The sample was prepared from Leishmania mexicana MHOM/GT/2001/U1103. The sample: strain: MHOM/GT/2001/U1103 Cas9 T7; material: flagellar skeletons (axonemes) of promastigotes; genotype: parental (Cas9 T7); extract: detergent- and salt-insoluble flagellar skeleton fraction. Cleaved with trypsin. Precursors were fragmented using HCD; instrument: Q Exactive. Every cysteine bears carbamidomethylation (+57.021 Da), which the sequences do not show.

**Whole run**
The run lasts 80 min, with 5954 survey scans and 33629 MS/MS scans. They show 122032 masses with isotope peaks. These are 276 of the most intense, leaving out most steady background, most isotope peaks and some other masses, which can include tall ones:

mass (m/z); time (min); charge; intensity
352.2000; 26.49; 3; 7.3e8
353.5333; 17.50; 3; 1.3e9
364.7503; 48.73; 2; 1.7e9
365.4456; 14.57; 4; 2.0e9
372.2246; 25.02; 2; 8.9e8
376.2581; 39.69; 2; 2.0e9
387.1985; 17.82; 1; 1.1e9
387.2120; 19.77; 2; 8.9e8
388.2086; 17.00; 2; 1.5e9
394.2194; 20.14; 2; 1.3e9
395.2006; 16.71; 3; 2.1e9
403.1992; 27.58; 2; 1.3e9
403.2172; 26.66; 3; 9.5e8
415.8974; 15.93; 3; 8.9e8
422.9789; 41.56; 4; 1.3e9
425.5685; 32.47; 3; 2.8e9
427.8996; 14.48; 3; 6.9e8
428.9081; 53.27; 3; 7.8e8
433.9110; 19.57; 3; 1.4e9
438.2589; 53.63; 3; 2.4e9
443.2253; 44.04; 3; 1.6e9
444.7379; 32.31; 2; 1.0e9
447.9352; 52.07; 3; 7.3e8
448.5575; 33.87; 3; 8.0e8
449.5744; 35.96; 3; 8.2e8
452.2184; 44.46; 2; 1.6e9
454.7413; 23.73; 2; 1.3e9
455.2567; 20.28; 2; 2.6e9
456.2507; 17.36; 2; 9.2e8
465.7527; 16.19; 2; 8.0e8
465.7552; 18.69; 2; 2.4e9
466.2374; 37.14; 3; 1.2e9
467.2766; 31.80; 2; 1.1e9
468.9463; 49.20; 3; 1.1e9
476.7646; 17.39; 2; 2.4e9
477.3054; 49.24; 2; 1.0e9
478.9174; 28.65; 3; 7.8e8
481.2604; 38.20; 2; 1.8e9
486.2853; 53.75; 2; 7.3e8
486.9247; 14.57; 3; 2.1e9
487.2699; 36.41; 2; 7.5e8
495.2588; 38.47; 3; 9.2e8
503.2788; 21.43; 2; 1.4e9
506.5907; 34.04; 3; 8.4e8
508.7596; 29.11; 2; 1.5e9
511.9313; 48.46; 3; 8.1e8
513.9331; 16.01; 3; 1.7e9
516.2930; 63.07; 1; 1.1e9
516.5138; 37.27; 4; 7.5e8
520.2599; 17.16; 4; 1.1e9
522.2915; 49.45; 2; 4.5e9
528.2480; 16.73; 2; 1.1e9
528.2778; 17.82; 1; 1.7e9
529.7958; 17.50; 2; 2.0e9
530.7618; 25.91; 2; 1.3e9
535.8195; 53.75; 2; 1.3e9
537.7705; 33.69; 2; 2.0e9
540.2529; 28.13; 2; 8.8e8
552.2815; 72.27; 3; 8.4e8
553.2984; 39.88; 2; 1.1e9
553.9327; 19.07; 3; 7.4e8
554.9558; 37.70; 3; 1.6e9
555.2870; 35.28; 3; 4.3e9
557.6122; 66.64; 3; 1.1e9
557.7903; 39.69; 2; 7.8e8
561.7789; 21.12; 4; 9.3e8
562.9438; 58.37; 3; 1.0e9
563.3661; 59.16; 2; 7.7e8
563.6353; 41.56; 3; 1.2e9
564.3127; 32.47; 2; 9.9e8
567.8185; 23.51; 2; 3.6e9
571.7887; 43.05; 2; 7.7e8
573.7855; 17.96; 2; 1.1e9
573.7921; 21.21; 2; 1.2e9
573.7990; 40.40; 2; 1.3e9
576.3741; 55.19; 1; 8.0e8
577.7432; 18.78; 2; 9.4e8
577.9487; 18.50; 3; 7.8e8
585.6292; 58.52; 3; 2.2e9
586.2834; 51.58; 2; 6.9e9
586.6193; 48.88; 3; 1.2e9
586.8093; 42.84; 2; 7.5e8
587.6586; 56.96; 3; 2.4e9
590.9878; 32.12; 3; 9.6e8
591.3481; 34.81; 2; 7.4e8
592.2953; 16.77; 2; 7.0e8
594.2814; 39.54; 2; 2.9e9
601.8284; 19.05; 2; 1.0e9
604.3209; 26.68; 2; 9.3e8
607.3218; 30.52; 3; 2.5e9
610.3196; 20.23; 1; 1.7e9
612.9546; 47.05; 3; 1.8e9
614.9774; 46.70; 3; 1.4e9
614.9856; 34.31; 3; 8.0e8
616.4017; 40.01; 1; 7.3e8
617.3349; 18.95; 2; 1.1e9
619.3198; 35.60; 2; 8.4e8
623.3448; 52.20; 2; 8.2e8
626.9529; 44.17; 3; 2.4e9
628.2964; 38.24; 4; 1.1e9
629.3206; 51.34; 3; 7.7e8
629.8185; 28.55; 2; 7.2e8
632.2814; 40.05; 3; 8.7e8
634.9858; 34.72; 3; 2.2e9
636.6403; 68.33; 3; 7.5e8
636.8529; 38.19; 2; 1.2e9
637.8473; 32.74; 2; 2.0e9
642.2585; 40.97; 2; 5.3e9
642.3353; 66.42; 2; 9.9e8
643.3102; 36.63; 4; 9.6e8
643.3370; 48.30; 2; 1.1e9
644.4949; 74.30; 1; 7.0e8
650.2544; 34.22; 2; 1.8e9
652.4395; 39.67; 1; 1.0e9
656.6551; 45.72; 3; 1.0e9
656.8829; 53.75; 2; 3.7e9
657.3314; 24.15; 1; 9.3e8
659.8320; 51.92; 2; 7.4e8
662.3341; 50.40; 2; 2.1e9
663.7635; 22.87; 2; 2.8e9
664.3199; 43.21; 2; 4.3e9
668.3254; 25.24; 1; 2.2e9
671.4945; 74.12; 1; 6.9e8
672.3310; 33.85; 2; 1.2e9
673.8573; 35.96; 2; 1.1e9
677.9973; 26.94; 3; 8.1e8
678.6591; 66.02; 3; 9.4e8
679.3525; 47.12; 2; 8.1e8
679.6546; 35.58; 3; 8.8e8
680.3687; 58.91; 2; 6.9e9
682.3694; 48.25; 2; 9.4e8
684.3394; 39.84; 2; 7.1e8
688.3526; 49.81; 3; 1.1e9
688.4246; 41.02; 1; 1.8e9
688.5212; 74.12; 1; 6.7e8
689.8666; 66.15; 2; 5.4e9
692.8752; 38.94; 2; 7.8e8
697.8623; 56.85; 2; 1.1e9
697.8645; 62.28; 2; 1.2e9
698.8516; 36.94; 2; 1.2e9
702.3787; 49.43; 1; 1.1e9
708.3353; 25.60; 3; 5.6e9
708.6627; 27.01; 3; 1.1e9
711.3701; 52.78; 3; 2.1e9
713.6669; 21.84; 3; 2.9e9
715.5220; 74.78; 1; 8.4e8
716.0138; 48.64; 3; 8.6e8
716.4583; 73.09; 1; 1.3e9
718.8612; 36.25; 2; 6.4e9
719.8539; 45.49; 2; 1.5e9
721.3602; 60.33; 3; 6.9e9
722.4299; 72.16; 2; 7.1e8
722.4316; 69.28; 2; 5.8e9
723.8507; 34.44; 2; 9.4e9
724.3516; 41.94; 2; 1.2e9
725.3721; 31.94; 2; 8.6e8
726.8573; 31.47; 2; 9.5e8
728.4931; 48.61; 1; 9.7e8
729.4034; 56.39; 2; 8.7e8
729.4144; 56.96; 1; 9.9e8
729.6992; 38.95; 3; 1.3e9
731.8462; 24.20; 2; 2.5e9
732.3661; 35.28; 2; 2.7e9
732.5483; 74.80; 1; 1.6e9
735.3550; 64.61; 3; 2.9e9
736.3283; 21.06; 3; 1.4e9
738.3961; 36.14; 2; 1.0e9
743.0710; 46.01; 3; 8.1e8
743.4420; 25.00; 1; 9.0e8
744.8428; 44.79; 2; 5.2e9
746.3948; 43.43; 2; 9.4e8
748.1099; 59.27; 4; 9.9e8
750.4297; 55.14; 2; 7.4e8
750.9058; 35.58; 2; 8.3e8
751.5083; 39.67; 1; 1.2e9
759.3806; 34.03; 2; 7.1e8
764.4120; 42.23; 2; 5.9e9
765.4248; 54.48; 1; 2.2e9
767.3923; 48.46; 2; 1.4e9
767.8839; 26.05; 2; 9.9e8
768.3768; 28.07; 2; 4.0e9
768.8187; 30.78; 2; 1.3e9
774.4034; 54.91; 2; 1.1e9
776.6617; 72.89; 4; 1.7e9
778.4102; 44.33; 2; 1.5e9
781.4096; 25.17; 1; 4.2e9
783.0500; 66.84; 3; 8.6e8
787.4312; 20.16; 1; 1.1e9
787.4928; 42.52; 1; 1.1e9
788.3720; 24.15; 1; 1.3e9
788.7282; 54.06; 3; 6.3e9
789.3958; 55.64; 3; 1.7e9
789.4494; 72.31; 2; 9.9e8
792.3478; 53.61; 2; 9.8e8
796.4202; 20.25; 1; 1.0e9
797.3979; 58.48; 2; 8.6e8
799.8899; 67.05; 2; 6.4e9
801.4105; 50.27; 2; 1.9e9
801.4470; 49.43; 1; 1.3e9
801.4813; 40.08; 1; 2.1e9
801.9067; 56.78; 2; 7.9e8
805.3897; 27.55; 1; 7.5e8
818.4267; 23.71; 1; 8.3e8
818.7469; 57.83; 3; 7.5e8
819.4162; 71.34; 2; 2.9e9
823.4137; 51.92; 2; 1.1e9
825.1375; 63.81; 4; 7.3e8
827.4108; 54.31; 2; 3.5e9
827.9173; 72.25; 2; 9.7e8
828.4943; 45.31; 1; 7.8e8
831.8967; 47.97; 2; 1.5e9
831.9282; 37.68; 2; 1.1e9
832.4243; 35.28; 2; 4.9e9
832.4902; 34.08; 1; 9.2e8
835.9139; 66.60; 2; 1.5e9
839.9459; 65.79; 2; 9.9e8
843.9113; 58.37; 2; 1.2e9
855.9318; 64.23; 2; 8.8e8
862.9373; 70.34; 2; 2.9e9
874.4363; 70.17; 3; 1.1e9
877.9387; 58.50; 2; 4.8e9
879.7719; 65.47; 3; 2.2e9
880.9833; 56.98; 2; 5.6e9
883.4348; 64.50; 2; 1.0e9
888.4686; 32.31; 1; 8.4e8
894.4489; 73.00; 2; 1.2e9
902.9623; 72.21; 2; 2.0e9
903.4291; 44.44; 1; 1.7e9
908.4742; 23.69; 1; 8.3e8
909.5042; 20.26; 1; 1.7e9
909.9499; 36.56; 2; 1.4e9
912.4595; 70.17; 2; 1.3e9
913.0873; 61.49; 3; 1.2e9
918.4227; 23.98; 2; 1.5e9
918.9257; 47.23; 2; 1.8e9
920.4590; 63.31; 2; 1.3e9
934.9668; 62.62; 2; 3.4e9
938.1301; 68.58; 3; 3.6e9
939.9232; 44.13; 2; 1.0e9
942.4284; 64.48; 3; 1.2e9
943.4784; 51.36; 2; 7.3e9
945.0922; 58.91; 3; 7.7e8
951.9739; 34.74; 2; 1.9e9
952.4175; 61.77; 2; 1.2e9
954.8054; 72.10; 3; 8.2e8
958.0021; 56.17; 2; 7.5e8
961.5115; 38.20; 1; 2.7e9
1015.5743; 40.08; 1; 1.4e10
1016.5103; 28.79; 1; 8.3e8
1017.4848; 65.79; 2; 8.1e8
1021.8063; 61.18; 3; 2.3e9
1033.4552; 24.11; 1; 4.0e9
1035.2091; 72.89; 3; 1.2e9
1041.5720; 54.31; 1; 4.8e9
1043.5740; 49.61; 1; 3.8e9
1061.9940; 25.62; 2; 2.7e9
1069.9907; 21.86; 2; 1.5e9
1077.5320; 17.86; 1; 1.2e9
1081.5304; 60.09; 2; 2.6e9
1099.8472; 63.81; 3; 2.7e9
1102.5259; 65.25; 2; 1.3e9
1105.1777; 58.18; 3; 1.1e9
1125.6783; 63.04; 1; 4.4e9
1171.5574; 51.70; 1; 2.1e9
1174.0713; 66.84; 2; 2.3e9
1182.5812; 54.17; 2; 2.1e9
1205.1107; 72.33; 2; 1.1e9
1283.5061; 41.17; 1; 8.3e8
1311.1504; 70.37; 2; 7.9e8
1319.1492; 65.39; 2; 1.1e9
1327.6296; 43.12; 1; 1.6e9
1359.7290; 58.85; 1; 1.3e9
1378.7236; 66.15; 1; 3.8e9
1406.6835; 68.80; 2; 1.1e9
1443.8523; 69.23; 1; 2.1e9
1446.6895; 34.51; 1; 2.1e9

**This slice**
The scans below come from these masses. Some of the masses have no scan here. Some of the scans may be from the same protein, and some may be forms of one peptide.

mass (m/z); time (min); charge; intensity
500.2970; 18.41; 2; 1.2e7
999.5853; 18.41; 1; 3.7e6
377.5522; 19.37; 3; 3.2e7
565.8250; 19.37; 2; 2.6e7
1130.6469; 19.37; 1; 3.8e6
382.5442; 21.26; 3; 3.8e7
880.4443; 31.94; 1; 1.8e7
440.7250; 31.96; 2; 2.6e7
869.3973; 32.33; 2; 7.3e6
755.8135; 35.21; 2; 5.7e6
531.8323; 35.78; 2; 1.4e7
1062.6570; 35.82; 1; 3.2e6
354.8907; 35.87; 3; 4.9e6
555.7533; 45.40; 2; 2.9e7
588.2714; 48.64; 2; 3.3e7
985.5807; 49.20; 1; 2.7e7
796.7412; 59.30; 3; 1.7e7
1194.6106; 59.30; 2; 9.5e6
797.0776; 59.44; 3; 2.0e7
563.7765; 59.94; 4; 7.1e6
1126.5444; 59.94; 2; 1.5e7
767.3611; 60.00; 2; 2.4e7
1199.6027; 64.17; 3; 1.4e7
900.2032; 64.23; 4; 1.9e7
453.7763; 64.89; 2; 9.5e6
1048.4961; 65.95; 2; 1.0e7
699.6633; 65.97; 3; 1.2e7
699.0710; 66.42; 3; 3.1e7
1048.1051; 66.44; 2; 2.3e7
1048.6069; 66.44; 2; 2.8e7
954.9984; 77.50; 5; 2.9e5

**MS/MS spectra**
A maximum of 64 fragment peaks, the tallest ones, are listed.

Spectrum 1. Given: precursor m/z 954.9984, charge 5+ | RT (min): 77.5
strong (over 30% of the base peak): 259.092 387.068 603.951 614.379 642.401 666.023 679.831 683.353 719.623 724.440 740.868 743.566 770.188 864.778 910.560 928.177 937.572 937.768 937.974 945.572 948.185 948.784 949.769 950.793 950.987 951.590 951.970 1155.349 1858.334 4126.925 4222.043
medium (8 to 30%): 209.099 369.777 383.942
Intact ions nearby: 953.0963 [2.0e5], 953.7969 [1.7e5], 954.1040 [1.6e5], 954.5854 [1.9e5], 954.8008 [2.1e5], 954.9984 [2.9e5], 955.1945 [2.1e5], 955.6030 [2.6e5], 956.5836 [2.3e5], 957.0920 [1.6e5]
Ions assigned: none
Top candidate: no confident match

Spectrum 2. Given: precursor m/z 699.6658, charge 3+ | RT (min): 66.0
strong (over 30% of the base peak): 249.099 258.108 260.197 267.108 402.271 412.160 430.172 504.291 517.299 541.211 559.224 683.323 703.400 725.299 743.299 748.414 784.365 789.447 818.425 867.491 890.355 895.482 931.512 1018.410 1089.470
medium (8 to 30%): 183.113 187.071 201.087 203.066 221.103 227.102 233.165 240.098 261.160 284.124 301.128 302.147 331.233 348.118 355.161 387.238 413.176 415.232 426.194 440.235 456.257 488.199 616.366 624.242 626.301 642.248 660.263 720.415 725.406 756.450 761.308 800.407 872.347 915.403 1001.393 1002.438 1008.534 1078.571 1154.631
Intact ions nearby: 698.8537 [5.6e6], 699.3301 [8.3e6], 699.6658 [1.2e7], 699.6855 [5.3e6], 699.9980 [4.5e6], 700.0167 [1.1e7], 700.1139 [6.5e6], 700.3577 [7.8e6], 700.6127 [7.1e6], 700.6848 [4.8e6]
Ions assigned: {"y2 +LK": 260.197, "y3 +A": 331.233, "y4 +A": 402.271, "y5 +D": 517.299, "y6 +V": 616.366, "y7 +S": 703.400, "y8 +D": 818.425, "y9 +L": 931.512, "y10 +F": 1078.571, "b2 +EH": 267.108, "b3 +Y": 430.172, "b5 +ET": 660.263, "b6 +T": 761.308, "b7 +E": 890.355, "b8 +Q": 1018.410, "y8-H2O": 800.407, "b2-H2O": 249.099, "b3-H2O": 412.160, "b5-H2O": 642.248, "b6-H2O": 743.299, "b7-H2O": 872.347, "b8-NH3": 1001.393, "internal DA": 187.071, "internal DS": 203.066, "internal FL-CO": 233.165, "internal EQ-H2O": 240.098, "internal EQ": 258.108, "internal FL": 261.160, "internal HY": 301.128}
Top candidate: EHYETTEQFLDSVDAALK isolated at M+1
Posterior probability: 99%

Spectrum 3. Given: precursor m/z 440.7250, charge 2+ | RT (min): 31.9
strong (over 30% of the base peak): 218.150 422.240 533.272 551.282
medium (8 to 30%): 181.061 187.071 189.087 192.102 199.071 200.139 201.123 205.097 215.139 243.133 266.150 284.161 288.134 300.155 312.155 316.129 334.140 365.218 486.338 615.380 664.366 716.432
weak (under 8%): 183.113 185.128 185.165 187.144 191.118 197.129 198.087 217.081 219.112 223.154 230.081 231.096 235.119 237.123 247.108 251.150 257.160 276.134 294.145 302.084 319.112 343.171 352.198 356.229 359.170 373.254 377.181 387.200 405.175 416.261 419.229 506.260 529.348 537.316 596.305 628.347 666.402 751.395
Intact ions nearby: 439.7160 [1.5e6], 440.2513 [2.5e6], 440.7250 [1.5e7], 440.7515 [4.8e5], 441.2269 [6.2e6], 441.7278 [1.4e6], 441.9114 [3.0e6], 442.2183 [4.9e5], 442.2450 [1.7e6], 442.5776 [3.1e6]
Ions assigned: {"y2 +AK": 218.150, "y3 +F": 365.218, "y4 +G": 422.240, "y5 +E": 551.282, "y6 +I": 664.366, "y7 +S": 751.395, "b2 +ES": 217.081, "y2-H2O": 200.139, "y2-NH3": 201.123, "y5-H2O": 533.272, "b2-H2O": 199.071, "b3-H2O": 312.155, "a2": 189.087, "internal EG": 187.071, "internal FA-CO": 191.118, "internal GF": 205.097, "internal IE-CO": 215.139, "internal FA": 219.112, "internal IE": 243.133, "internal GFA": 276.134, "internal IEG": 300.155, "internal EGF-H2O": 316.129, "internal EGF": 334.140, "internal EGFA": 405.175}
Top candidate: ESIEGFAK
Posterior probability: 99%

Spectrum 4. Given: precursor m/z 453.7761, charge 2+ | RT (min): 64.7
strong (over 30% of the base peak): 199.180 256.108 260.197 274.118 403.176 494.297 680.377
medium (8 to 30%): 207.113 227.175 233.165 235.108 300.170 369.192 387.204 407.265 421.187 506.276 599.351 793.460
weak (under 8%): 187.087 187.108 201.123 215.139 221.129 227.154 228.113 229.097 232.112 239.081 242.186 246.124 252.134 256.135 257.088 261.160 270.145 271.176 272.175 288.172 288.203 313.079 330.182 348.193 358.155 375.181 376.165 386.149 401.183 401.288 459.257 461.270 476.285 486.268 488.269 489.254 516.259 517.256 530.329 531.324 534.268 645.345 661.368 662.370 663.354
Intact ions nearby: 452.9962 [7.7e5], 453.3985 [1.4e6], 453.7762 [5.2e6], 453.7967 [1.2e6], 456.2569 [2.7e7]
Ions assigned: {"y2 +IK": 260.197, "y3 +F": 407.265, "y4 +S": 494.297, "y5 +W": 680.377, "y6 +I": 793.460, "b2 +II": 227.175, "y2-H2O": 242.186, "y4-H2O": 476.285, "y5-H2O": 662.370, "y5-NH3": 663.354, "a2": 199.180, "internal SF-CO": 207.113, "internal FI-CO": 233.165, "internal SF": 235.108, "internal WS-CO": 246.124, "internal WS-H2O": 256.108, "internal FI": 261.160, "internal IW-CO": 272.175, "internal WS": 274.118, "internal IW": 300.170, "internal SFI-H2O": 330.182, "internal SFI": 348.193, "internal IWS-H2O": 369.192, "internal IWS": 387.204, "internal WSF-H2O": 403.176, "internal WSF": 421.187, "internal IWSF": 534.268}
Top candidate: IIWSFIK
Posterior probability: 99%

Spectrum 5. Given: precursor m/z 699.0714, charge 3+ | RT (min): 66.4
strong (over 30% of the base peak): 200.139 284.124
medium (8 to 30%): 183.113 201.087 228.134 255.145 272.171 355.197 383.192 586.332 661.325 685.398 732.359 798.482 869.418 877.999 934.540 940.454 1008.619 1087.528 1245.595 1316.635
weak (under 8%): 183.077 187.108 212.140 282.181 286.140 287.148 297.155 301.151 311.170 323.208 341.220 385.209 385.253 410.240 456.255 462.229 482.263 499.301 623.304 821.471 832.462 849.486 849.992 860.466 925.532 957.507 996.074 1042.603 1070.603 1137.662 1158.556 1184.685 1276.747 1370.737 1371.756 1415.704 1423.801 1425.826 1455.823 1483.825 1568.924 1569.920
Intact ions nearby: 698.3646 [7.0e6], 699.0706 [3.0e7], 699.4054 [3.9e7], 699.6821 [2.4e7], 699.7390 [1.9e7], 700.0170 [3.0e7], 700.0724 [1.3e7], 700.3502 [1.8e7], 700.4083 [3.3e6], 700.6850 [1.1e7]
Ions assigned: {"y2 +PR": 272.171, "y3 +I": 385.253, "y4 +N": 499.301, "y5 +S": 586.332, "y6 +V": 685.398, "y7 +I": 798.482, "y9 +PI": 1008.619, "y10 +E": 1137.662, "y15++": 849.486, "y16++ +G": 877.999, "y17++ +L": 934.540, "b2 +NI": 228.134, "b3 +L": 341.220, "y2-NH3": 255.145, "y11-NH3": 1276.747, "y12-NH3": 1423.801, "y17-H2O++": 925.532, "b3-H2O": 323.208, "a2": 200.139, "internal VS": 187.108, "internal VSN": 301.151, "y15++ isotope": 849.992}
Top candidate: NILGGTVFREPIIVSNIPR
Posterior probability: 99%
Probable second peptide in the scan: EAVPADVVASAFAHAAQASER, 3+, precursor 699.68. Ions: b2 201.087, y4 462.229, y6 661.325, y7 732.359, y8 869.418, y9 940.454, y10 1087.528, y12 1245.595, y13 1316.635, y14 1415.704

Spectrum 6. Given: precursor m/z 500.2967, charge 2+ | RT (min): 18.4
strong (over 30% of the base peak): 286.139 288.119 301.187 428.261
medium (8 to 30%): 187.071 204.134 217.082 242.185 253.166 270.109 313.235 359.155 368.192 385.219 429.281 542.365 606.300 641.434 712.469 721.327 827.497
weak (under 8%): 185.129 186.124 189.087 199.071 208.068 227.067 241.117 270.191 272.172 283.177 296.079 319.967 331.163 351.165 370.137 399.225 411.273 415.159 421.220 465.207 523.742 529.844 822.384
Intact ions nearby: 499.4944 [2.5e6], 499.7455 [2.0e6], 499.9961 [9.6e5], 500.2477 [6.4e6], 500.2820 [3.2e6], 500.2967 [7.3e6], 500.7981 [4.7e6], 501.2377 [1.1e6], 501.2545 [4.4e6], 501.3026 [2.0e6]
Ions assigned: {"y2 +GK": 204.134, "y3 +P": 301.187, "y4 +K": 429.281, "y5 +L": 542.365, "y6 +V": 641.434, "y7 +A": 712.469, "y8 +D": 827.497, "b3 +ATD": 288.119, "b4 +A": 359.155, "y2-H2O": 186.124, "y3-H2O": 283.177, "y4-H2O": 411.273, "b3-H2O": 270.109, "a4": 331.163, "internal DA": 187.071, "internal TD-CO": 189.087, "internal TD-H2O": 199.071, "internal TD": 217.082, "internal LK": 242.185, "internal DAV": 286.139, "internal DAVL": 399.225}
Top candidate: ATDAVLKPGK
Posterior probability: 99%

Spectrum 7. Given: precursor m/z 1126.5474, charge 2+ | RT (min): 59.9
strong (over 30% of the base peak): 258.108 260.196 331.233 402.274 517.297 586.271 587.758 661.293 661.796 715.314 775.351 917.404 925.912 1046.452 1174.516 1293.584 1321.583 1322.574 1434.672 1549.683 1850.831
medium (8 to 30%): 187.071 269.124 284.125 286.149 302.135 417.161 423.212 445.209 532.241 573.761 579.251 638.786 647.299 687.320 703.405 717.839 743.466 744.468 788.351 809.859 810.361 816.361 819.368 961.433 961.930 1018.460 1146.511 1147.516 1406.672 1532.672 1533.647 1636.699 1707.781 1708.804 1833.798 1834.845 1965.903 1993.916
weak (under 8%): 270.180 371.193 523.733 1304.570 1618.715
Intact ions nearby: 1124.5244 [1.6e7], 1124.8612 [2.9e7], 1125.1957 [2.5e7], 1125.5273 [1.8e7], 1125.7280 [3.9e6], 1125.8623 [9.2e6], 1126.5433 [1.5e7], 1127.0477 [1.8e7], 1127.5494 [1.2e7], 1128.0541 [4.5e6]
Ions assigned: {"y2 +LK": 260.196, "y3 +A": 331.233, "y4 +A": 402.274, "y5 +D": 517.297, "y7 +SV": 703.405, "b2 +RE": 286.149, "b3 +H": 423.212, "b4 +Y": 586.271, "b5 +E": 715.314, "b6 +T": 816.361, "b7 +T": 917.404, "b8 +E": 1046.452, "b9 +Q": 1174.516, "b9++": 587.758, "b10 +F": 1321.583, "b10++": 661.293, "b11 +L": 1434.672, "b11++": 717.839, "b12 +D": 1549.683, "b12++": 775.351, "b13 +S": 1636.699, "b15 +VD": 1850.831, "b15++": 925.912, "b16++ +A": 961.433, "b2-NH3": 269.124, "b9-NH3++": 579.251, "b10-NH3": 1304.570, "b12-NH3": 1532.672, "b13-H2O": 1618.715, "b13-H2O++": 809.859, "b13-NH3++": 810.361, "b15-NH3": 1833.798, "a5": 687.320, "a8": 1018.460, "a9": 1146.511, "a10": 1293.584, "a11": 1406.672, "internal DA": 187.071, "internal EQ": 258.108, "internal DSV-H2O": 284.125, "internal DSV": 302.135, "internal DAAL": 371.193, "internal DSVD": 417.161, "b10++ isotope": 661.796, "a9 isotope": 1147.516}
Top candidate: REHYETTEQFLDSVDAALK
Posterior probability: 99%

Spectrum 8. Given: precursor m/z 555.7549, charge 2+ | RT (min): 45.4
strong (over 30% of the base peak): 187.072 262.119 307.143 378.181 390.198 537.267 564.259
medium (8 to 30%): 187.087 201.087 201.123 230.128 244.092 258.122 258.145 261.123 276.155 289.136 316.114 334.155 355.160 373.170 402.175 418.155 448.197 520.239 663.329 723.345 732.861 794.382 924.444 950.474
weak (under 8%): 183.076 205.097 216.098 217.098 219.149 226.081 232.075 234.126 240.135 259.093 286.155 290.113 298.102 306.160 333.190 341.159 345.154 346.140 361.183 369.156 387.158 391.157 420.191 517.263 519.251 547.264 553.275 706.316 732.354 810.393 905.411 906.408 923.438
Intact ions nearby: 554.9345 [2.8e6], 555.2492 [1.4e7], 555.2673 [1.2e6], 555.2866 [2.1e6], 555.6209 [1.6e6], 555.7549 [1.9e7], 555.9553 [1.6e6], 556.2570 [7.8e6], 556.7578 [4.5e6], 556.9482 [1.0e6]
Ions assigned: {"y2 +CK": 307.143, "y3 +A": 378.181, "y4 +W": 564.259, "y5 +V": 663.329, "y6 +F": 810.393, "y8 +GG": 924.444, "b2 +GE": 187.072, "b3 +G": 244.092, "y2-NH3": 290.113, "b3-H2O": 226.081, "a3": 216.098, "internal GGF": 262.119, "internal GGFV": 361.183, "internal WAC": 418.155}
Top candidate: GEGGFVWACK
Posterior probability: 98%

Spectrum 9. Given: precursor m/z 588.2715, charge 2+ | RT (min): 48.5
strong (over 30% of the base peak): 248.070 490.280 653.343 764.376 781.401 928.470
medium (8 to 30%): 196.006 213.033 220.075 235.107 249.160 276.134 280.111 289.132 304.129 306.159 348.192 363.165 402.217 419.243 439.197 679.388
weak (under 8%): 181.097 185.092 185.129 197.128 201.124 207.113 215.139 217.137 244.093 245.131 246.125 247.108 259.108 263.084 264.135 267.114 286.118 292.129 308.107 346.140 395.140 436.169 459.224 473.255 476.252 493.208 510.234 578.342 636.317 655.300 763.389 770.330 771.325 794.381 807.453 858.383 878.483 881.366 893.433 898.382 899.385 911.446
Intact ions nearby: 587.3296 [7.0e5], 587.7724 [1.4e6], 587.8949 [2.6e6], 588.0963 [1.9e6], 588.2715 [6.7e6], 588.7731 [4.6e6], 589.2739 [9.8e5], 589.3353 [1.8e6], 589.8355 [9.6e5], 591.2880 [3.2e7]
Ions assigned: {"y2 +MR": 306.159, "y3 +L": 419.243, "y4 +A": 490.280, "y5 +Y": 653.343, "y6 +Q": 781.401, "y7 +F": 928.470, "b2 +SC": 248.070, "b3 +F": 395.140, "y2-NH3": 289.132, "y3-NH3": 402.217, "y4-NH3": 473.255, "y5-NH3": 636.317, "y6-NH3": 764.376, "y7-NH3": 911.446, "a2": 220.075, "internal AL": 185.129, "internal YA-CO": 207.113, "internal LM-CO": 217.137, "internal YA": 235.107, "internal LM": 245.131, "internal QY-CO": 264.135, "internal FQ": 276.134, "internal CF-CO": 280.111, "internal QY": 292.129, "internal CF": 308.107, "internal YAL": 348.192, "internal QYA": 363.165, "internal FQY": 439.197, "internal QYAL": 476.252, "internal FQYA": 510.234}
Top candidate: SCFQYALMR
Posterior probability: 99%

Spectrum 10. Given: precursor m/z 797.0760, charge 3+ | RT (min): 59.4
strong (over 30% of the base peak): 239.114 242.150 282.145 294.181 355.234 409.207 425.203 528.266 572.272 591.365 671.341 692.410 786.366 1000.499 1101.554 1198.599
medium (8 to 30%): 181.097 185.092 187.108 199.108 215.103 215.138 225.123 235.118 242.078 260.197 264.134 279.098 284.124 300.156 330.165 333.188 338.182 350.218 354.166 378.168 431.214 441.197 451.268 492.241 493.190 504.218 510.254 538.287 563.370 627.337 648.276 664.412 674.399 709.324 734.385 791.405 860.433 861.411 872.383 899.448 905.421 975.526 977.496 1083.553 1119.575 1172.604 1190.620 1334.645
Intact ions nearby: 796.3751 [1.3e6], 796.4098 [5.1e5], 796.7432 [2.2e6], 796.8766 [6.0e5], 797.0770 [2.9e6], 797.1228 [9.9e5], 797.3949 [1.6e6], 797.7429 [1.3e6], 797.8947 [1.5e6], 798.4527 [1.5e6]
Ions assigned: {"y2 +FK": 294.181, "y3 +D": 409.207, "y4 +Y": 572.272, "y5 +V": 671.341, "y6 +D": 786.366, "y7 +L": 899.448, "y8 +T": 1000.499, "y9 +T": 1101.554, "y10 +P": 1198.599, "b2 +LQ": 242.150, "b3 +L": 355.234, "b5 +VH": 591.365, "b6 +T": 692.410, "b9 +PAD": 975.526, "b11 +GS": 1119.575, "b12 +A": 1190.620, "y8-NH3++": 492.241, "b2-NH3": 225.123, "b6-H2O": 674.399, "b12-H2O": 1172.604, "a5": 563.370, "a6": 664.412, "internal TP-H2O": 181.097, "internal DV-CO": 187.108, "internal TP": 199.108, "internal DV": 215.103, "internal TL": 215.138, "internal HT": 239.114, "internal YD": 279.098, "internal PTT-H2O": 282.145, "internal PAD": 284.124, "internal PTT": 300.156, "internal TLD": 330.165, "internal VHT": 338.182, "internal LVH": 350.218, "internal DVY": 378.168, "internal TTLD": 431.214, "internal LVHT": 451.268, "internal DVYD": 493.190, "internal PTTLD": 528.266, "internal PTTLDV": 627.337}
Top candidate: LQLVHTPADGSAPTTLDVYDFK isolated at M+1
Posterior probability: 99%

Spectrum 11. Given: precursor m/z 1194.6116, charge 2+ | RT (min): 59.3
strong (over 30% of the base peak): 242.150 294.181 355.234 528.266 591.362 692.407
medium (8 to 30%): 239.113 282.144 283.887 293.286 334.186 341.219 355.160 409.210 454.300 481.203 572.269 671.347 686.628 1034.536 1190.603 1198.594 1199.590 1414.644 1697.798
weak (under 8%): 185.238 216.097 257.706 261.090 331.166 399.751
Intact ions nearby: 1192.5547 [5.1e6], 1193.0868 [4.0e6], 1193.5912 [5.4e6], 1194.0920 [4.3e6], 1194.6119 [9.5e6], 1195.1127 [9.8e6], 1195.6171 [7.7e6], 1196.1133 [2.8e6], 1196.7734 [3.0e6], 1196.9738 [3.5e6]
Ions assigned: {"y2 +FK": 294.181, "y3 +D": 409.210, "y4 +Y": 572.269, "y5 +V": 671.347, "y10": 1198.594, "b2 +LQ": 242.150, "b3 +L": 355.234, "b4 +V": 454.300, "b5 +H": 591.362, "b6 +T": 692.407, "b12": 1190.603, "internal GSA": 216.097, "internal HT": 239.113, "internal QLV": 341.219, "internal PTTLD": 528.266, "y10 isotope": 1199.590}
Top candidate: LQLVHTPADGSAPTTLDVYDFK
Posterior probability: 90%

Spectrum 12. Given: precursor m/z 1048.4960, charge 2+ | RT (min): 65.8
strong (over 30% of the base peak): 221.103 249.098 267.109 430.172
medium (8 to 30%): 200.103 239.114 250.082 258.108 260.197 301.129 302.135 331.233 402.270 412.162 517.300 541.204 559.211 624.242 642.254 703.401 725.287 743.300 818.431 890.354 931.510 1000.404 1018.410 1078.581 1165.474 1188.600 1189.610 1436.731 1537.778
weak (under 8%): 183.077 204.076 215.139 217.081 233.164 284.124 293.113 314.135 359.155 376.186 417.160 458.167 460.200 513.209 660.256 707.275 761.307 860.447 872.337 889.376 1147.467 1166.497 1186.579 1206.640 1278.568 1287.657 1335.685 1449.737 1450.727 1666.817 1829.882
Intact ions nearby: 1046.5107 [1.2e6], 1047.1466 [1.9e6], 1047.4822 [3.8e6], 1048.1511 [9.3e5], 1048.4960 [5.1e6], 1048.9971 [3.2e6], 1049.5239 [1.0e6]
Against scan 7, this peptide measures about 156.10 Da lighter. Recurring here: scan 7's y2, y3, y4, y5 and y7. Shifted by that mass: that scan's b3 to 267.109 (b2 here), b4 to 430.172 (b3 here), b5 to 559.211 (b4 here), b6 to 660.256 (b5 here), b7 to 761.307 (b6 here).
Ions assigned: {"y2 +LK": 260.197, "y3 +A": 331.233, "y4 +A": 402.270, "y5 +D": 517.300, "y7 +SV": 703.401, "y8 +D": 818.431, "y9 +L": 931.510, "y10 +F": 1078.581, "y11 +Q": 1206.640, "y12 +E": 1335.685, "y13 +T": 1436.731, "y14 +T": 1537.778, "y15 +E": 1666.817, "y16 +Y": 1829.882, "b2 +EH": 267.109, "b3 +Y": 430.172, "b4 +E": 559.211, "b5 +T": 660.256, "b6 +T": 761.307, "b7 +E": 890.354, "b8 +Q": 1018.410, "b9 +F": 1165.474, "b10 +L": 1278.568, "y11-NH3": 1189.610, "b2-H2O": 249.098, "b3-H2O": 412.162, "b4-H2O": 541.204, "b5-H2O": 642.254, "b6-H2O": 743.300, "b7-H2O": 872.337, "b8-H2O": 1000.404, "b9-H2O": 1147.467, "a2": 239.114, "internal EQ": 258.108, "internal DSV-H2O": 284.124, "internal YE": 293.113, "internal HY": 301.129, "internal DSV": 302.135, "internal TEQ": 359.155, "internal FLD": 376.186, "internal DSVD": 417.160}
Top candidate: EHYETTEQFLDSVDAALK
Posterior probability: 99%

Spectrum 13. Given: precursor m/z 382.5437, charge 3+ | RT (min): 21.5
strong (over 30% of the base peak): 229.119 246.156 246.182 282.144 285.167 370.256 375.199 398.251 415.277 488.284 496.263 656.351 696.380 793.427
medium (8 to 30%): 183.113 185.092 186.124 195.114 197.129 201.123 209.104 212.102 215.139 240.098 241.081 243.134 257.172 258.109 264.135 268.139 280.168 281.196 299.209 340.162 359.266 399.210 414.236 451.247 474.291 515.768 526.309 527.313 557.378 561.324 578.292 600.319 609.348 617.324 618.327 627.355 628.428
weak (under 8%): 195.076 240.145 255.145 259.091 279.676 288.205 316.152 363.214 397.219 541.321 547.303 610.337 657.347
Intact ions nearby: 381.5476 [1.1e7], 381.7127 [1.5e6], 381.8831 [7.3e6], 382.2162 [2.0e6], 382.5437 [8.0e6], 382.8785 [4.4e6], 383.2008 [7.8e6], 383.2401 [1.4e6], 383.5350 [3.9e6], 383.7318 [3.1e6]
Ions assigned: {"y2 +VK": 246.182, "y3 +L": 359.266, "y4 +D": 474.291, "y5 +S": 561.324, "b2 +GK": 186.124, "b3 +L": 299.209, "b4 +D": 414.236, "b3-H2O": 281.196}
Top candidate: GKLDGNSDLVK
Posterior probability: 90%

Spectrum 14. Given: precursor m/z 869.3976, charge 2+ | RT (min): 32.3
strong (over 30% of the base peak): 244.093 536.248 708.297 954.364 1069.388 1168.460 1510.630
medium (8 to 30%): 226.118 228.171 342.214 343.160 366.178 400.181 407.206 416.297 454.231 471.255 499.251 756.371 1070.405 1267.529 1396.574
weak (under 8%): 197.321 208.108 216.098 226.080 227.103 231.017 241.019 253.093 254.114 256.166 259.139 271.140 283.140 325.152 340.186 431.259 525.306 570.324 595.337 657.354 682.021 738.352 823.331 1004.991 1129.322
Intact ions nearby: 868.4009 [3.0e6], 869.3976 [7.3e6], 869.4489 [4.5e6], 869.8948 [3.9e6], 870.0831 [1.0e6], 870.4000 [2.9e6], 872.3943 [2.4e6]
Ions assigned: {"y3 +MTR": 407.206, "y4 +E": 536.248, "y6 +GD": 708.297, "y7 +D": 823.331, "y8 +M": 954.364, "y9 +D": 1069.388, "y10 +V": 1168.460, "y11 +V": 1267.529, "y12 +E": 1396.574, "b2 +VK": 228.171, "b3 +N": 342.214, "b4 +E": 471.255, "b5 +V": 570.324, "y2-NH3": 259.139, "b4-NH3": 454.231, "internal NE-CO": 216.098, "internal NE-H2O": 226.080, "internal NE": 244.093, "internal NEV-H2O": 325.152, "internal NEV": 343.160}
Top candidate: VKNEVVDMDGDEMTR
Posterior probability: 99%

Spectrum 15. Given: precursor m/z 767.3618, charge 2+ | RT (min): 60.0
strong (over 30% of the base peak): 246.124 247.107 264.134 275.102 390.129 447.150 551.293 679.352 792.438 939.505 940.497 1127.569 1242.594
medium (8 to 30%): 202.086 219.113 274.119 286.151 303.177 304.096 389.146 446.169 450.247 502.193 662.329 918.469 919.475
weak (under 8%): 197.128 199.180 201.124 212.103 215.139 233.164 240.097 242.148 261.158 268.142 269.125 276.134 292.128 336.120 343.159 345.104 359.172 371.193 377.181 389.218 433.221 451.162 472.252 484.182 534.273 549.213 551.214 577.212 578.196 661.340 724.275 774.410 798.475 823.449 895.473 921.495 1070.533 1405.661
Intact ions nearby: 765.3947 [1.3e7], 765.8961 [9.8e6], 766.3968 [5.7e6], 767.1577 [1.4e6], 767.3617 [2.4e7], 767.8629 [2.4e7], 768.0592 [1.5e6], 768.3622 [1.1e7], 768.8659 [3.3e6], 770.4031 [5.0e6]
Ions assigned: {"y2 +QR": 303.177, "y3 +F": 450.247, "y4 +T": 551.293, "y5 +Q": 679.352, "y6 +L": 792.438, "y7 +F": 939.505, "y8 +M": 1070.533, "y9 +G": 1127.569, "y10 +D": 1242.594, "y11 +Y": 1405.661, "b2 +QY": 292.128, "y2-NH3": 286.151, "y3-NH3": 433.221, "y4-NH3": 534.273, "y5-H2O": 661.340, "y5-NH3": 662.329, "y7-H2O": 921.495, "b2-H2O": 274.119, "b2-NH3": 275.102, "b3-H2O": 389.146, "b3-NH3": 390.129, "b4-H2O": 446.169, "b4-NH3": 447.150, "b5-H2O": 577.212, "b5-NH3": 578.196, "b6-H2O": 724.275, "a2": 264.134, "internal FL-CO": 233.164, "internal LQ": 242.148, "internal FL": 261.158, "internal FQ": 276.134, "internal DGM": 304.096, "internal YDG": 336.120, "internal QTF-H2O": 359.172, "internal QTF": 377.181, "internal FLQ": 389.218, "internal DGMF": 451.162}
Top candidate: QYDGMFLQTFQR
Posterior probability: 99%

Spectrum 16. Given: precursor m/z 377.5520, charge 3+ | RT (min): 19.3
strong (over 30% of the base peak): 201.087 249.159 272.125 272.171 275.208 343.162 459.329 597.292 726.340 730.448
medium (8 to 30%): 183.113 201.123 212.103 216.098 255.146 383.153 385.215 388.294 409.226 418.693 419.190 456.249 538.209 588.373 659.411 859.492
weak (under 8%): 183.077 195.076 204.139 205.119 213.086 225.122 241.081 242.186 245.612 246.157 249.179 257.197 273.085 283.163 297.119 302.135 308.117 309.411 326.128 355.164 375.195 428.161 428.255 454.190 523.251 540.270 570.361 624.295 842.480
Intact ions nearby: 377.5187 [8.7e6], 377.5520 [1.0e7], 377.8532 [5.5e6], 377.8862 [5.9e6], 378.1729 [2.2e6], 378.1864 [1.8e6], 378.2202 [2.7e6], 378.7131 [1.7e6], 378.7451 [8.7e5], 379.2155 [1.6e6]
Ions assigned: {"y2 +KK": 275.208, "y3 +I": 388.294, "y4 +A": 459.329, "y5 +E": 588.373, "y6 +A": 659.411, "y7 +A": 730.448, "y8 +E": 859.492, "b2 +VT": 201.123, "y2-H2O": 257.197, "y5-H2O": 570.361, "b2-H2O": 183.113, "internal AEA": 272.125, "internal TAE": 302.135, "internal AEAA": 343.162}
Top candidate: VTAEAAEAIKK
Posterior probability: 99%

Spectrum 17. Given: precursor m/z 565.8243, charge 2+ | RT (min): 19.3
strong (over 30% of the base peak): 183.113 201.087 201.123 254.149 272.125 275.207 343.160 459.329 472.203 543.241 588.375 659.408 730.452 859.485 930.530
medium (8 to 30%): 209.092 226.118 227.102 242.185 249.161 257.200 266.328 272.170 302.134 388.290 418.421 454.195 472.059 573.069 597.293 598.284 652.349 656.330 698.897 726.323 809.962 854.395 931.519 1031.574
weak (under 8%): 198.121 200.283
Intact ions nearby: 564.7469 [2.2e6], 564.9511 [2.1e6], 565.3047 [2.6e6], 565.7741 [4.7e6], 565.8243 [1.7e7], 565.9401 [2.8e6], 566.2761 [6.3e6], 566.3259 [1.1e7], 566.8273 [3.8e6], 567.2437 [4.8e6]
Same neutral mass as scan 16, at another charge and at about the same time. The peaks in common include that scan's b2, y2, y3, y4, y5, y6, y7 and y8.
Ions assigned: {"y2 +KK": 275.207, "y3 +I": 388.290, "y4 +A": 459.329, "y5 +E": 588.375, "y6 +A": 659.408, "y7 +A": 730.452, "y8 +E": 859.485, "y9 +A": 930.530, "y10 +T": 1031.574, "b2 +VT": 201.123, "b2-H2O": 183.113, "b3-H2O": 254.149, "internal AE": 201.087, "internal IK": 242.185, "internal AEA": 272.125, "internal TAE": 302.134, "internal AEAA": 343.160}
Top candidate: VTAEAAEAIKK
Posterior probability: 99%

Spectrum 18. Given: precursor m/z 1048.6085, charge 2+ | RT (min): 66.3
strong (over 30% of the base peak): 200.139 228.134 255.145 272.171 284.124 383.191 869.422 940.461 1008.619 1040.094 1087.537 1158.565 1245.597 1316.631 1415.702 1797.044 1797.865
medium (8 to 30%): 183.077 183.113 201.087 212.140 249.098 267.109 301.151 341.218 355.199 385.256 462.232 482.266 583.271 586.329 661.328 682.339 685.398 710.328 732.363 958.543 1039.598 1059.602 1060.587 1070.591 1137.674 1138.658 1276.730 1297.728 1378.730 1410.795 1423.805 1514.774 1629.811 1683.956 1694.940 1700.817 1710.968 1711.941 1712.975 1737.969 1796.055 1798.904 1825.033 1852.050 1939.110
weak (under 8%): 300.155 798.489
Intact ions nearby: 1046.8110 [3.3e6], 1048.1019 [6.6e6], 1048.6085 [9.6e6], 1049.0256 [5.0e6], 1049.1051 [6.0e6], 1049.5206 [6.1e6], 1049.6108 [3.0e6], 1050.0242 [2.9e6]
Ions assigned: {"y2 +PR": 272.171, "y3 +I": 385.256, "y5 +SN": 586.329, "y6 +V": 685.398, "y7 +I": 798.489, "y9 +PI": 1008.619, "y10 +E": 1137.674, "b2 +NI": 228.134, "b3 +L": 341.218, "b9": 958.543, "b12 +EPI": 1297.728, "b13 +I": 1410.795, "b16 +VSN": 1710.968, "y2-NH3": 255.145, "y4-NH3": 482.266, "y11-NH3": 1276.730, "y12-NH3": 1423.805, "y16-NH3": 1737.969, "a2": 200.139, "p-NH3++": 1039.598, "internal VSN": 301.151, "p-NH3++ isotope": 1040.094}
Top candidate: NILGGTVFREPIIVSNIPR isolated at M+1
Posterior probability: 99%

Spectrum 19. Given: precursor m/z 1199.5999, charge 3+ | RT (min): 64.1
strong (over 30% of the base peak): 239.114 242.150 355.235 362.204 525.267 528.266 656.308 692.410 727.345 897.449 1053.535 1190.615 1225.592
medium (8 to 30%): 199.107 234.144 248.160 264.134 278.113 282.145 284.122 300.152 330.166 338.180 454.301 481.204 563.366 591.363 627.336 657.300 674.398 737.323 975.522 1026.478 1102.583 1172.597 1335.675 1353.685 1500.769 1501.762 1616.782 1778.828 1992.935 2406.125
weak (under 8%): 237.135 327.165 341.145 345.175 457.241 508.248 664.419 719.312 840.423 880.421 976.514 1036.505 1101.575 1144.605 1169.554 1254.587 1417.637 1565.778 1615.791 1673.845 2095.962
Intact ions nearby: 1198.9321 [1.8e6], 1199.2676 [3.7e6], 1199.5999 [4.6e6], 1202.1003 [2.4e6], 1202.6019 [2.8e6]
Ions assigned: {"y2 +TK": 248.160, "y3 +N": 362.204, "y4 +Y": 525.267, "y5 +M": 656.308, "y6 +A": 727.345, "y7 +L": 840.423, "y8 +G": 897.449, "y10 +GV": 1053.535, "y12 +GD": 1225.592, "y13 +K": 1353.685, "y15 +DF": 1615.791, "y16 +Y": 1778.828, "y18 +DV": 1992.935, "b2 +LQ": 242.150, "b3 +L": 355.235, "b4 +V": 454.301, "b5 +H": 591.363, "b6 +T": 692.410, "b9 +PAD": 975.522, "b12 +GSA": 1190.615, "y3-NH3": 345.175, "y8-NH3": 880.421, "y10-NH3": 1036.505, "y13-H2O": 1335.675, "b6-H2O": 674.398, "b11-H2O": 1101.575, "b12-H2O": 1172.597, "a5": 563.366, "internal TP": 199.107, "internal VH": 237.135, "internal HT": 239.114, "internal YN": 278.113, "internal PAD": 284.122, "internal TLD": 330.166, "internal VHT": 338.180, "internal PADG": 341.145, "internal PTTLD": 528.266, "internal PTTLDV": 627.336, "b11-H2O isotope": 1102.583, "y15 isotope": 1616.782}
Top candidate: LQLVHTPADGSAPTTLDVYDFKGDGVGLAMYNTK isolated at M+2
Posterior probability: 99%

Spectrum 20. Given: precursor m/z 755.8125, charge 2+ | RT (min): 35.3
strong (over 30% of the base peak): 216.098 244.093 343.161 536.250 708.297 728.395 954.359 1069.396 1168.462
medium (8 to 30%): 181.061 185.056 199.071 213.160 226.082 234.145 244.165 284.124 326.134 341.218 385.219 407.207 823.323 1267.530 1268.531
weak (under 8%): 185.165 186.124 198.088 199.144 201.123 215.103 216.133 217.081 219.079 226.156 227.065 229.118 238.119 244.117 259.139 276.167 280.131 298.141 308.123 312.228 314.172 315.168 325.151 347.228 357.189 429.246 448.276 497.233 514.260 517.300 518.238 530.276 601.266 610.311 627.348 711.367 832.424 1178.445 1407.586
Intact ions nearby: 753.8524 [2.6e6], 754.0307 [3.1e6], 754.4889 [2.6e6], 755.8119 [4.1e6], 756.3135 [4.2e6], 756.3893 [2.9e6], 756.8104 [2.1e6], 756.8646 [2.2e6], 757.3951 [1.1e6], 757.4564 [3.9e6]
Relative to scan 14, the neutral mass is about 227.17 Da lighter. The peaks in common include that scan's y3, y4, y6, y7, y8, y9, y10 and y11. Moved by the same mass: scan 14's b4 to 244.093 (b2 here), b5 to 343.161 (b3 here).
Ions assigned: {"y2 +TR": 276.167, "y3 +M": 407.207, "y4 +E": 536.250, "y6 +GD": 708.297, "y7 +D": 823.323, "y8 +M": 954.359, "y9 +D": 1069.396, "y10 +V": 1168.462, "y11 +V": 1267.530, "b2 +NE": 244.093, "b3 +V": 343.161, "y2-NH3": 259.139, "y4-H2O": 518.238, "b2-H2O": 226.082, "b2-NH3": 227.065, "b3-H2O": 325.151, "b3-NH3": 326.134, "a2": 216.098, "a3": 315.168, "internal VV": 199.144, "internal EV-CO": 201.123, "internal VD": 215.103, "internal EV": 229.118, "internal VVD": 314.172, "y11 isotope": 1268.531}
Top candidate: NEVVDMDGDEMTR
Posterior probability: 99%

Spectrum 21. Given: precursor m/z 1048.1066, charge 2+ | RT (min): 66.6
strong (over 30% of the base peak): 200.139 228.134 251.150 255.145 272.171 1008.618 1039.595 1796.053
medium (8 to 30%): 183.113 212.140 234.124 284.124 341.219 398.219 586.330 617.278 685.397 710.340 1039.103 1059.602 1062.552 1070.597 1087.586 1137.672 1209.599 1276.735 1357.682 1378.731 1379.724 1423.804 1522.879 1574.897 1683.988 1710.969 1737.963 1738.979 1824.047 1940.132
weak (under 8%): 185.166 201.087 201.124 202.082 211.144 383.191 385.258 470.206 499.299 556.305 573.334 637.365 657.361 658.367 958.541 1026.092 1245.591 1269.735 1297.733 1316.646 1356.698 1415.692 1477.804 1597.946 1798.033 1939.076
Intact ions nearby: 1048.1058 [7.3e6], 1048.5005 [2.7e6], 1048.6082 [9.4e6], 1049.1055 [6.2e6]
Same neutral mass as scan 5, in a different charge state and at about the same time. Recurring here: that scan's b3, y2, y3, y4, y5, y6, y9 and y10.
Ions assigned: {"y2 +PR": 272.171, "y3 +I": 385.258, "y4 +N": 499.299, "y5 +S": 586.330, "y6 +V": 685.397, "y9 +PII": 1008.618, "y10 +E": 1137.672, "b2 +NI": 228.134, "b3 +L": 341.219, "b6 +GGT": 556.305, "b9 +VFR": 958.541, "b10 +E": 1087.586, "b12 +PI": 1297.733, "b16": 1710.969, "b17 +I": 1824.047, "y2-NH3": 255.145, "y11-NH3": 1276.735, "y12-NH3": 1423.804, "y13-NH3": 1522.879, "y16-NH3": 1737.963, "b7-H2O": 637.365, "a2": 200.139, "a12": 1269.735, "a17": 1796.053, "p-H2O++": 1039.103, "p-NH3++": 1039.595, "internal TV-H2O": 183.113, "internal TV": 201.124, "internal SN": 202.082, "internal PI": 211.144, "y16-NH3 isotope": 1738.979}
Top candidate: NILGGTVFREPIIVSNIPR
Posterior probability: 99%

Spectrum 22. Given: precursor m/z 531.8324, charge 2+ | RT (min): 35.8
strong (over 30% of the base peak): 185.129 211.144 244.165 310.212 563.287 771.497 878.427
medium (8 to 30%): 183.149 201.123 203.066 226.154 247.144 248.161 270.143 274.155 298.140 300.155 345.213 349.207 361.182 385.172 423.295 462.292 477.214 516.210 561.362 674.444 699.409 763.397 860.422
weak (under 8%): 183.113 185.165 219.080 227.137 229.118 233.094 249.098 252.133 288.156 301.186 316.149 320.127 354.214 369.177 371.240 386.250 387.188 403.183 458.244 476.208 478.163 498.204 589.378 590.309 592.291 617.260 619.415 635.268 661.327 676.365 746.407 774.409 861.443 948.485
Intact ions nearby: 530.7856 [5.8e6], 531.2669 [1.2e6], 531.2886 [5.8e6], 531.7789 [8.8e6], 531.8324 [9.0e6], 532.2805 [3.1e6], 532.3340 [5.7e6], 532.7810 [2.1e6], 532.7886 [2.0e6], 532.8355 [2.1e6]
Ions assigned: {"y2 +TK": 248.161, "y3 +T": 349.207, "y4 +L": 462.292, "y5 +V": 561.362, "y6 +L": 674.444, "y7 +P": 771.497, "y7++": 386.250, "b5++": 301.186, "b2-H2O": 274.155}
Top candidate: KYPLVLTTK
Posterior probability: 99%

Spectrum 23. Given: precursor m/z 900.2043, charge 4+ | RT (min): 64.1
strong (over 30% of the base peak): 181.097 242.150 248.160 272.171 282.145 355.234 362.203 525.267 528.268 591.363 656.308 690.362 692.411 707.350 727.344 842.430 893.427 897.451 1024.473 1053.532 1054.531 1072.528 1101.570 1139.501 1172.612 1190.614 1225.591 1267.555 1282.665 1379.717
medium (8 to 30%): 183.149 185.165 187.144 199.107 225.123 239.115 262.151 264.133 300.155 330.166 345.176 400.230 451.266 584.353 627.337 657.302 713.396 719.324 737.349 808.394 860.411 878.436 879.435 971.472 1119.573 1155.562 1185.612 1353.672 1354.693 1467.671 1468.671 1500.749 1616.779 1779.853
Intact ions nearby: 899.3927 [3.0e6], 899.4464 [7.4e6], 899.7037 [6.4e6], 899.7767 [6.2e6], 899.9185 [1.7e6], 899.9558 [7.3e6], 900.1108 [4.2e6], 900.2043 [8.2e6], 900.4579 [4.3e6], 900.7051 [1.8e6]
Ions assigned: {"y2 +TK": 248.160, "y3 +N": 362.203, "y4 +Y": 525.267, "y5 +M": 656.308, "y6 +A": 727.344, "y8 +GL": 897.451, "y10 +GV": 1053.532, "y12 +GD": 1225.591, "y13 +K": 1353.672, "y14 +F": 1500.749, "y15++ +D": 808.394, "b2 +LQ": 242.150, "b3 +L": 355.234, "b5 +VH": 591.363, "b6 +T": 692.411, "b11": 1119.573, "b12 +A": 1190.614, "b22++": 1185.612, "y3-NH3": 345.176, "y8-H2O": 879.435, "b2-NH3": 225.123, "b11-H2O": 1101.570, "b12-H2O": 1172.612, "internal TP-H2O": 181.097, "internal TP": 199.107, "internal HT": 239.115, "internal PTT-H2O": 282.145, "internal PTT": 300.155, "internal TLD": 330.166, "internal LVHT": 451.266, "internal PTTLD": 528.268, "internal PTTLDV": 627.337, "y10 isotope": 1054.531}
Top candidate: LQLVHTPADGSAPTTLDVYDFKGDGVGLAMYNTK isolated at M+3
Posterior probability: 99%

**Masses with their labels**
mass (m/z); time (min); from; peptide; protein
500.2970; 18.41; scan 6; ATDAVLKPGK; Isocitrate dehydrogenase [NADP] (E9AN39)
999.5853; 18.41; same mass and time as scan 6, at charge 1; ATDAVLKPGK; Isocitrate dehydrogenase [NADP] (E9AN39)
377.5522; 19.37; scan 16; VTAEAAEAIKK; Isocitrate dehydrogenase [NADP] (E9AN39)
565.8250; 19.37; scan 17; VTAEAAEAIKK; Isocitrate dehydrogenase [NADP] (E9AN39)
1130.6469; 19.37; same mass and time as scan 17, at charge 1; VTAEAAEAIKK; Isocitrate dehydrogenase [NADP] (E9AN39)
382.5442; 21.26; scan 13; GKLDGNSDLVK; Isocitrate dehydrogenase [NADP] (E9AN39)
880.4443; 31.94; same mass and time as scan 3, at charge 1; ESIEGFAK; Isocitrate dehydrogenase [NADP] (E9AN39)
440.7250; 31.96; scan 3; ESIEGFAK; Isocitrate dehydrogenase [NADP] (E9AN39)
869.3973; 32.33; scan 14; VKNEVVDMDGDEMTR; Isocitrate dehydrogenase [NADP] (E9AN39)
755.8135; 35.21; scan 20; NEVVDMDGDEMTR; Isocitrate dehydrogenase [NADP] (E9AN39)
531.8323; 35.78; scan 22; KYPLVLTTK; Isocitrate dehydrogenase [NADP] (E9AN39)
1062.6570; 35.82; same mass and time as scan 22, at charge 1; KYPLVLTTK; Isocitrate dehydrogenase [NADP] (E9AN39)
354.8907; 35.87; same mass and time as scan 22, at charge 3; KYPLVLTTK; Isocitrate dehydrogenase [NADP] (E9AN39)
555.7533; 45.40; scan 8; GEGGFVWACK; Isocitrate dehydrogenase [NADP] (E9AN39)
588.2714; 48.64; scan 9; SCFQYALMR; Isocitrate dehydrogenase [NADP] (E9AN39)
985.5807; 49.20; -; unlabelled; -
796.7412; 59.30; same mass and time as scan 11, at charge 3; LQLVHTPADGSAPTTLDVYDFK; Isocitrate dehydrogenase [NADP] (E9AN39)
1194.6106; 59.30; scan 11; LQLVHTPADGSAPTTLDVYDFK; Isocitrate dehydrogenase [NADP] (E9AN39)
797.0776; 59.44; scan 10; LQLVHTPADGSAPTTLDVYDFK isolated at M+1; Isocitrate dehydrogenase [NADP] (E9AN39)
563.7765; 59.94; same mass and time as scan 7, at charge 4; REHYETTEQFLDSVDAALK; Isocitrate dehydrogenase [NADP] (E9AN39)
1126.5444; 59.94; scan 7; REHYETTEQFLDSVDAALK; Isocitrate dehydrogenase [NADP] (E9AN39)
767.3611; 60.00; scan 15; QYDGMFLQTFQR; Isocitrate dehydrogenase [NADP] (E9AN39)
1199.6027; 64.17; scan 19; LQLVHTPADGSAPTTLDVYDFKGDGVGLAMYNTK isolated at M+2; Isocitrate dehydrogenase [NADP] (E9AN39)
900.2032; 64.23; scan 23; LQLVHTPADGSAPTTLDVYDFKGDGVGLAMYNTK isolated at M+3; Isocitrate dehydrogenase [NADP] (E9AN39)
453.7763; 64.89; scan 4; IIWSFIK; Isocitrate dehydrogenase [NADP] (E9AN39)
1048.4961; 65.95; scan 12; EHYETTEQFLDSVDAALK; Isocitrate dehydrogenase [NADP] (E9AN39)
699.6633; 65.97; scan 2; EHYETTEQFLDSVDAALK isolated at M+1; Isocitrate dehydrogenase [NADP] (E9AN39)
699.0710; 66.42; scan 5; NILGGTVFREPIIVSNIPR; Isocitrate dehydrogenase [NADP] (E9AN39)
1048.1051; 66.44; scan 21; NILGGTVFREPIIVSNIPR; Isocitrate dehydrogenase [NADP] (E9AN39)
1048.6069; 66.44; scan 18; NILGGTVFREPIIVSNIPR isolated at M+1; Isocitrate dehydrogenase [NADP] (E9AN39)
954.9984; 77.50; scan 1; unlabelled; -

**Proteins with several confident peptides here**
- Scans 2, 3, 4, 5, 6, 7, 8, 9, 10, 11, 12, 13, 14, 15, 16, 17, 18, 19, 20, 21, 22 and 23: 16 peptides of Isocitrate dehydrogenase [NADP] (LMXM_10_0290, E9AN39). These scans cover residues 32-53, 82-92, 127-145, 167-236, 242-253, 285-294, 368-378 and 412-430 of its 435 residues.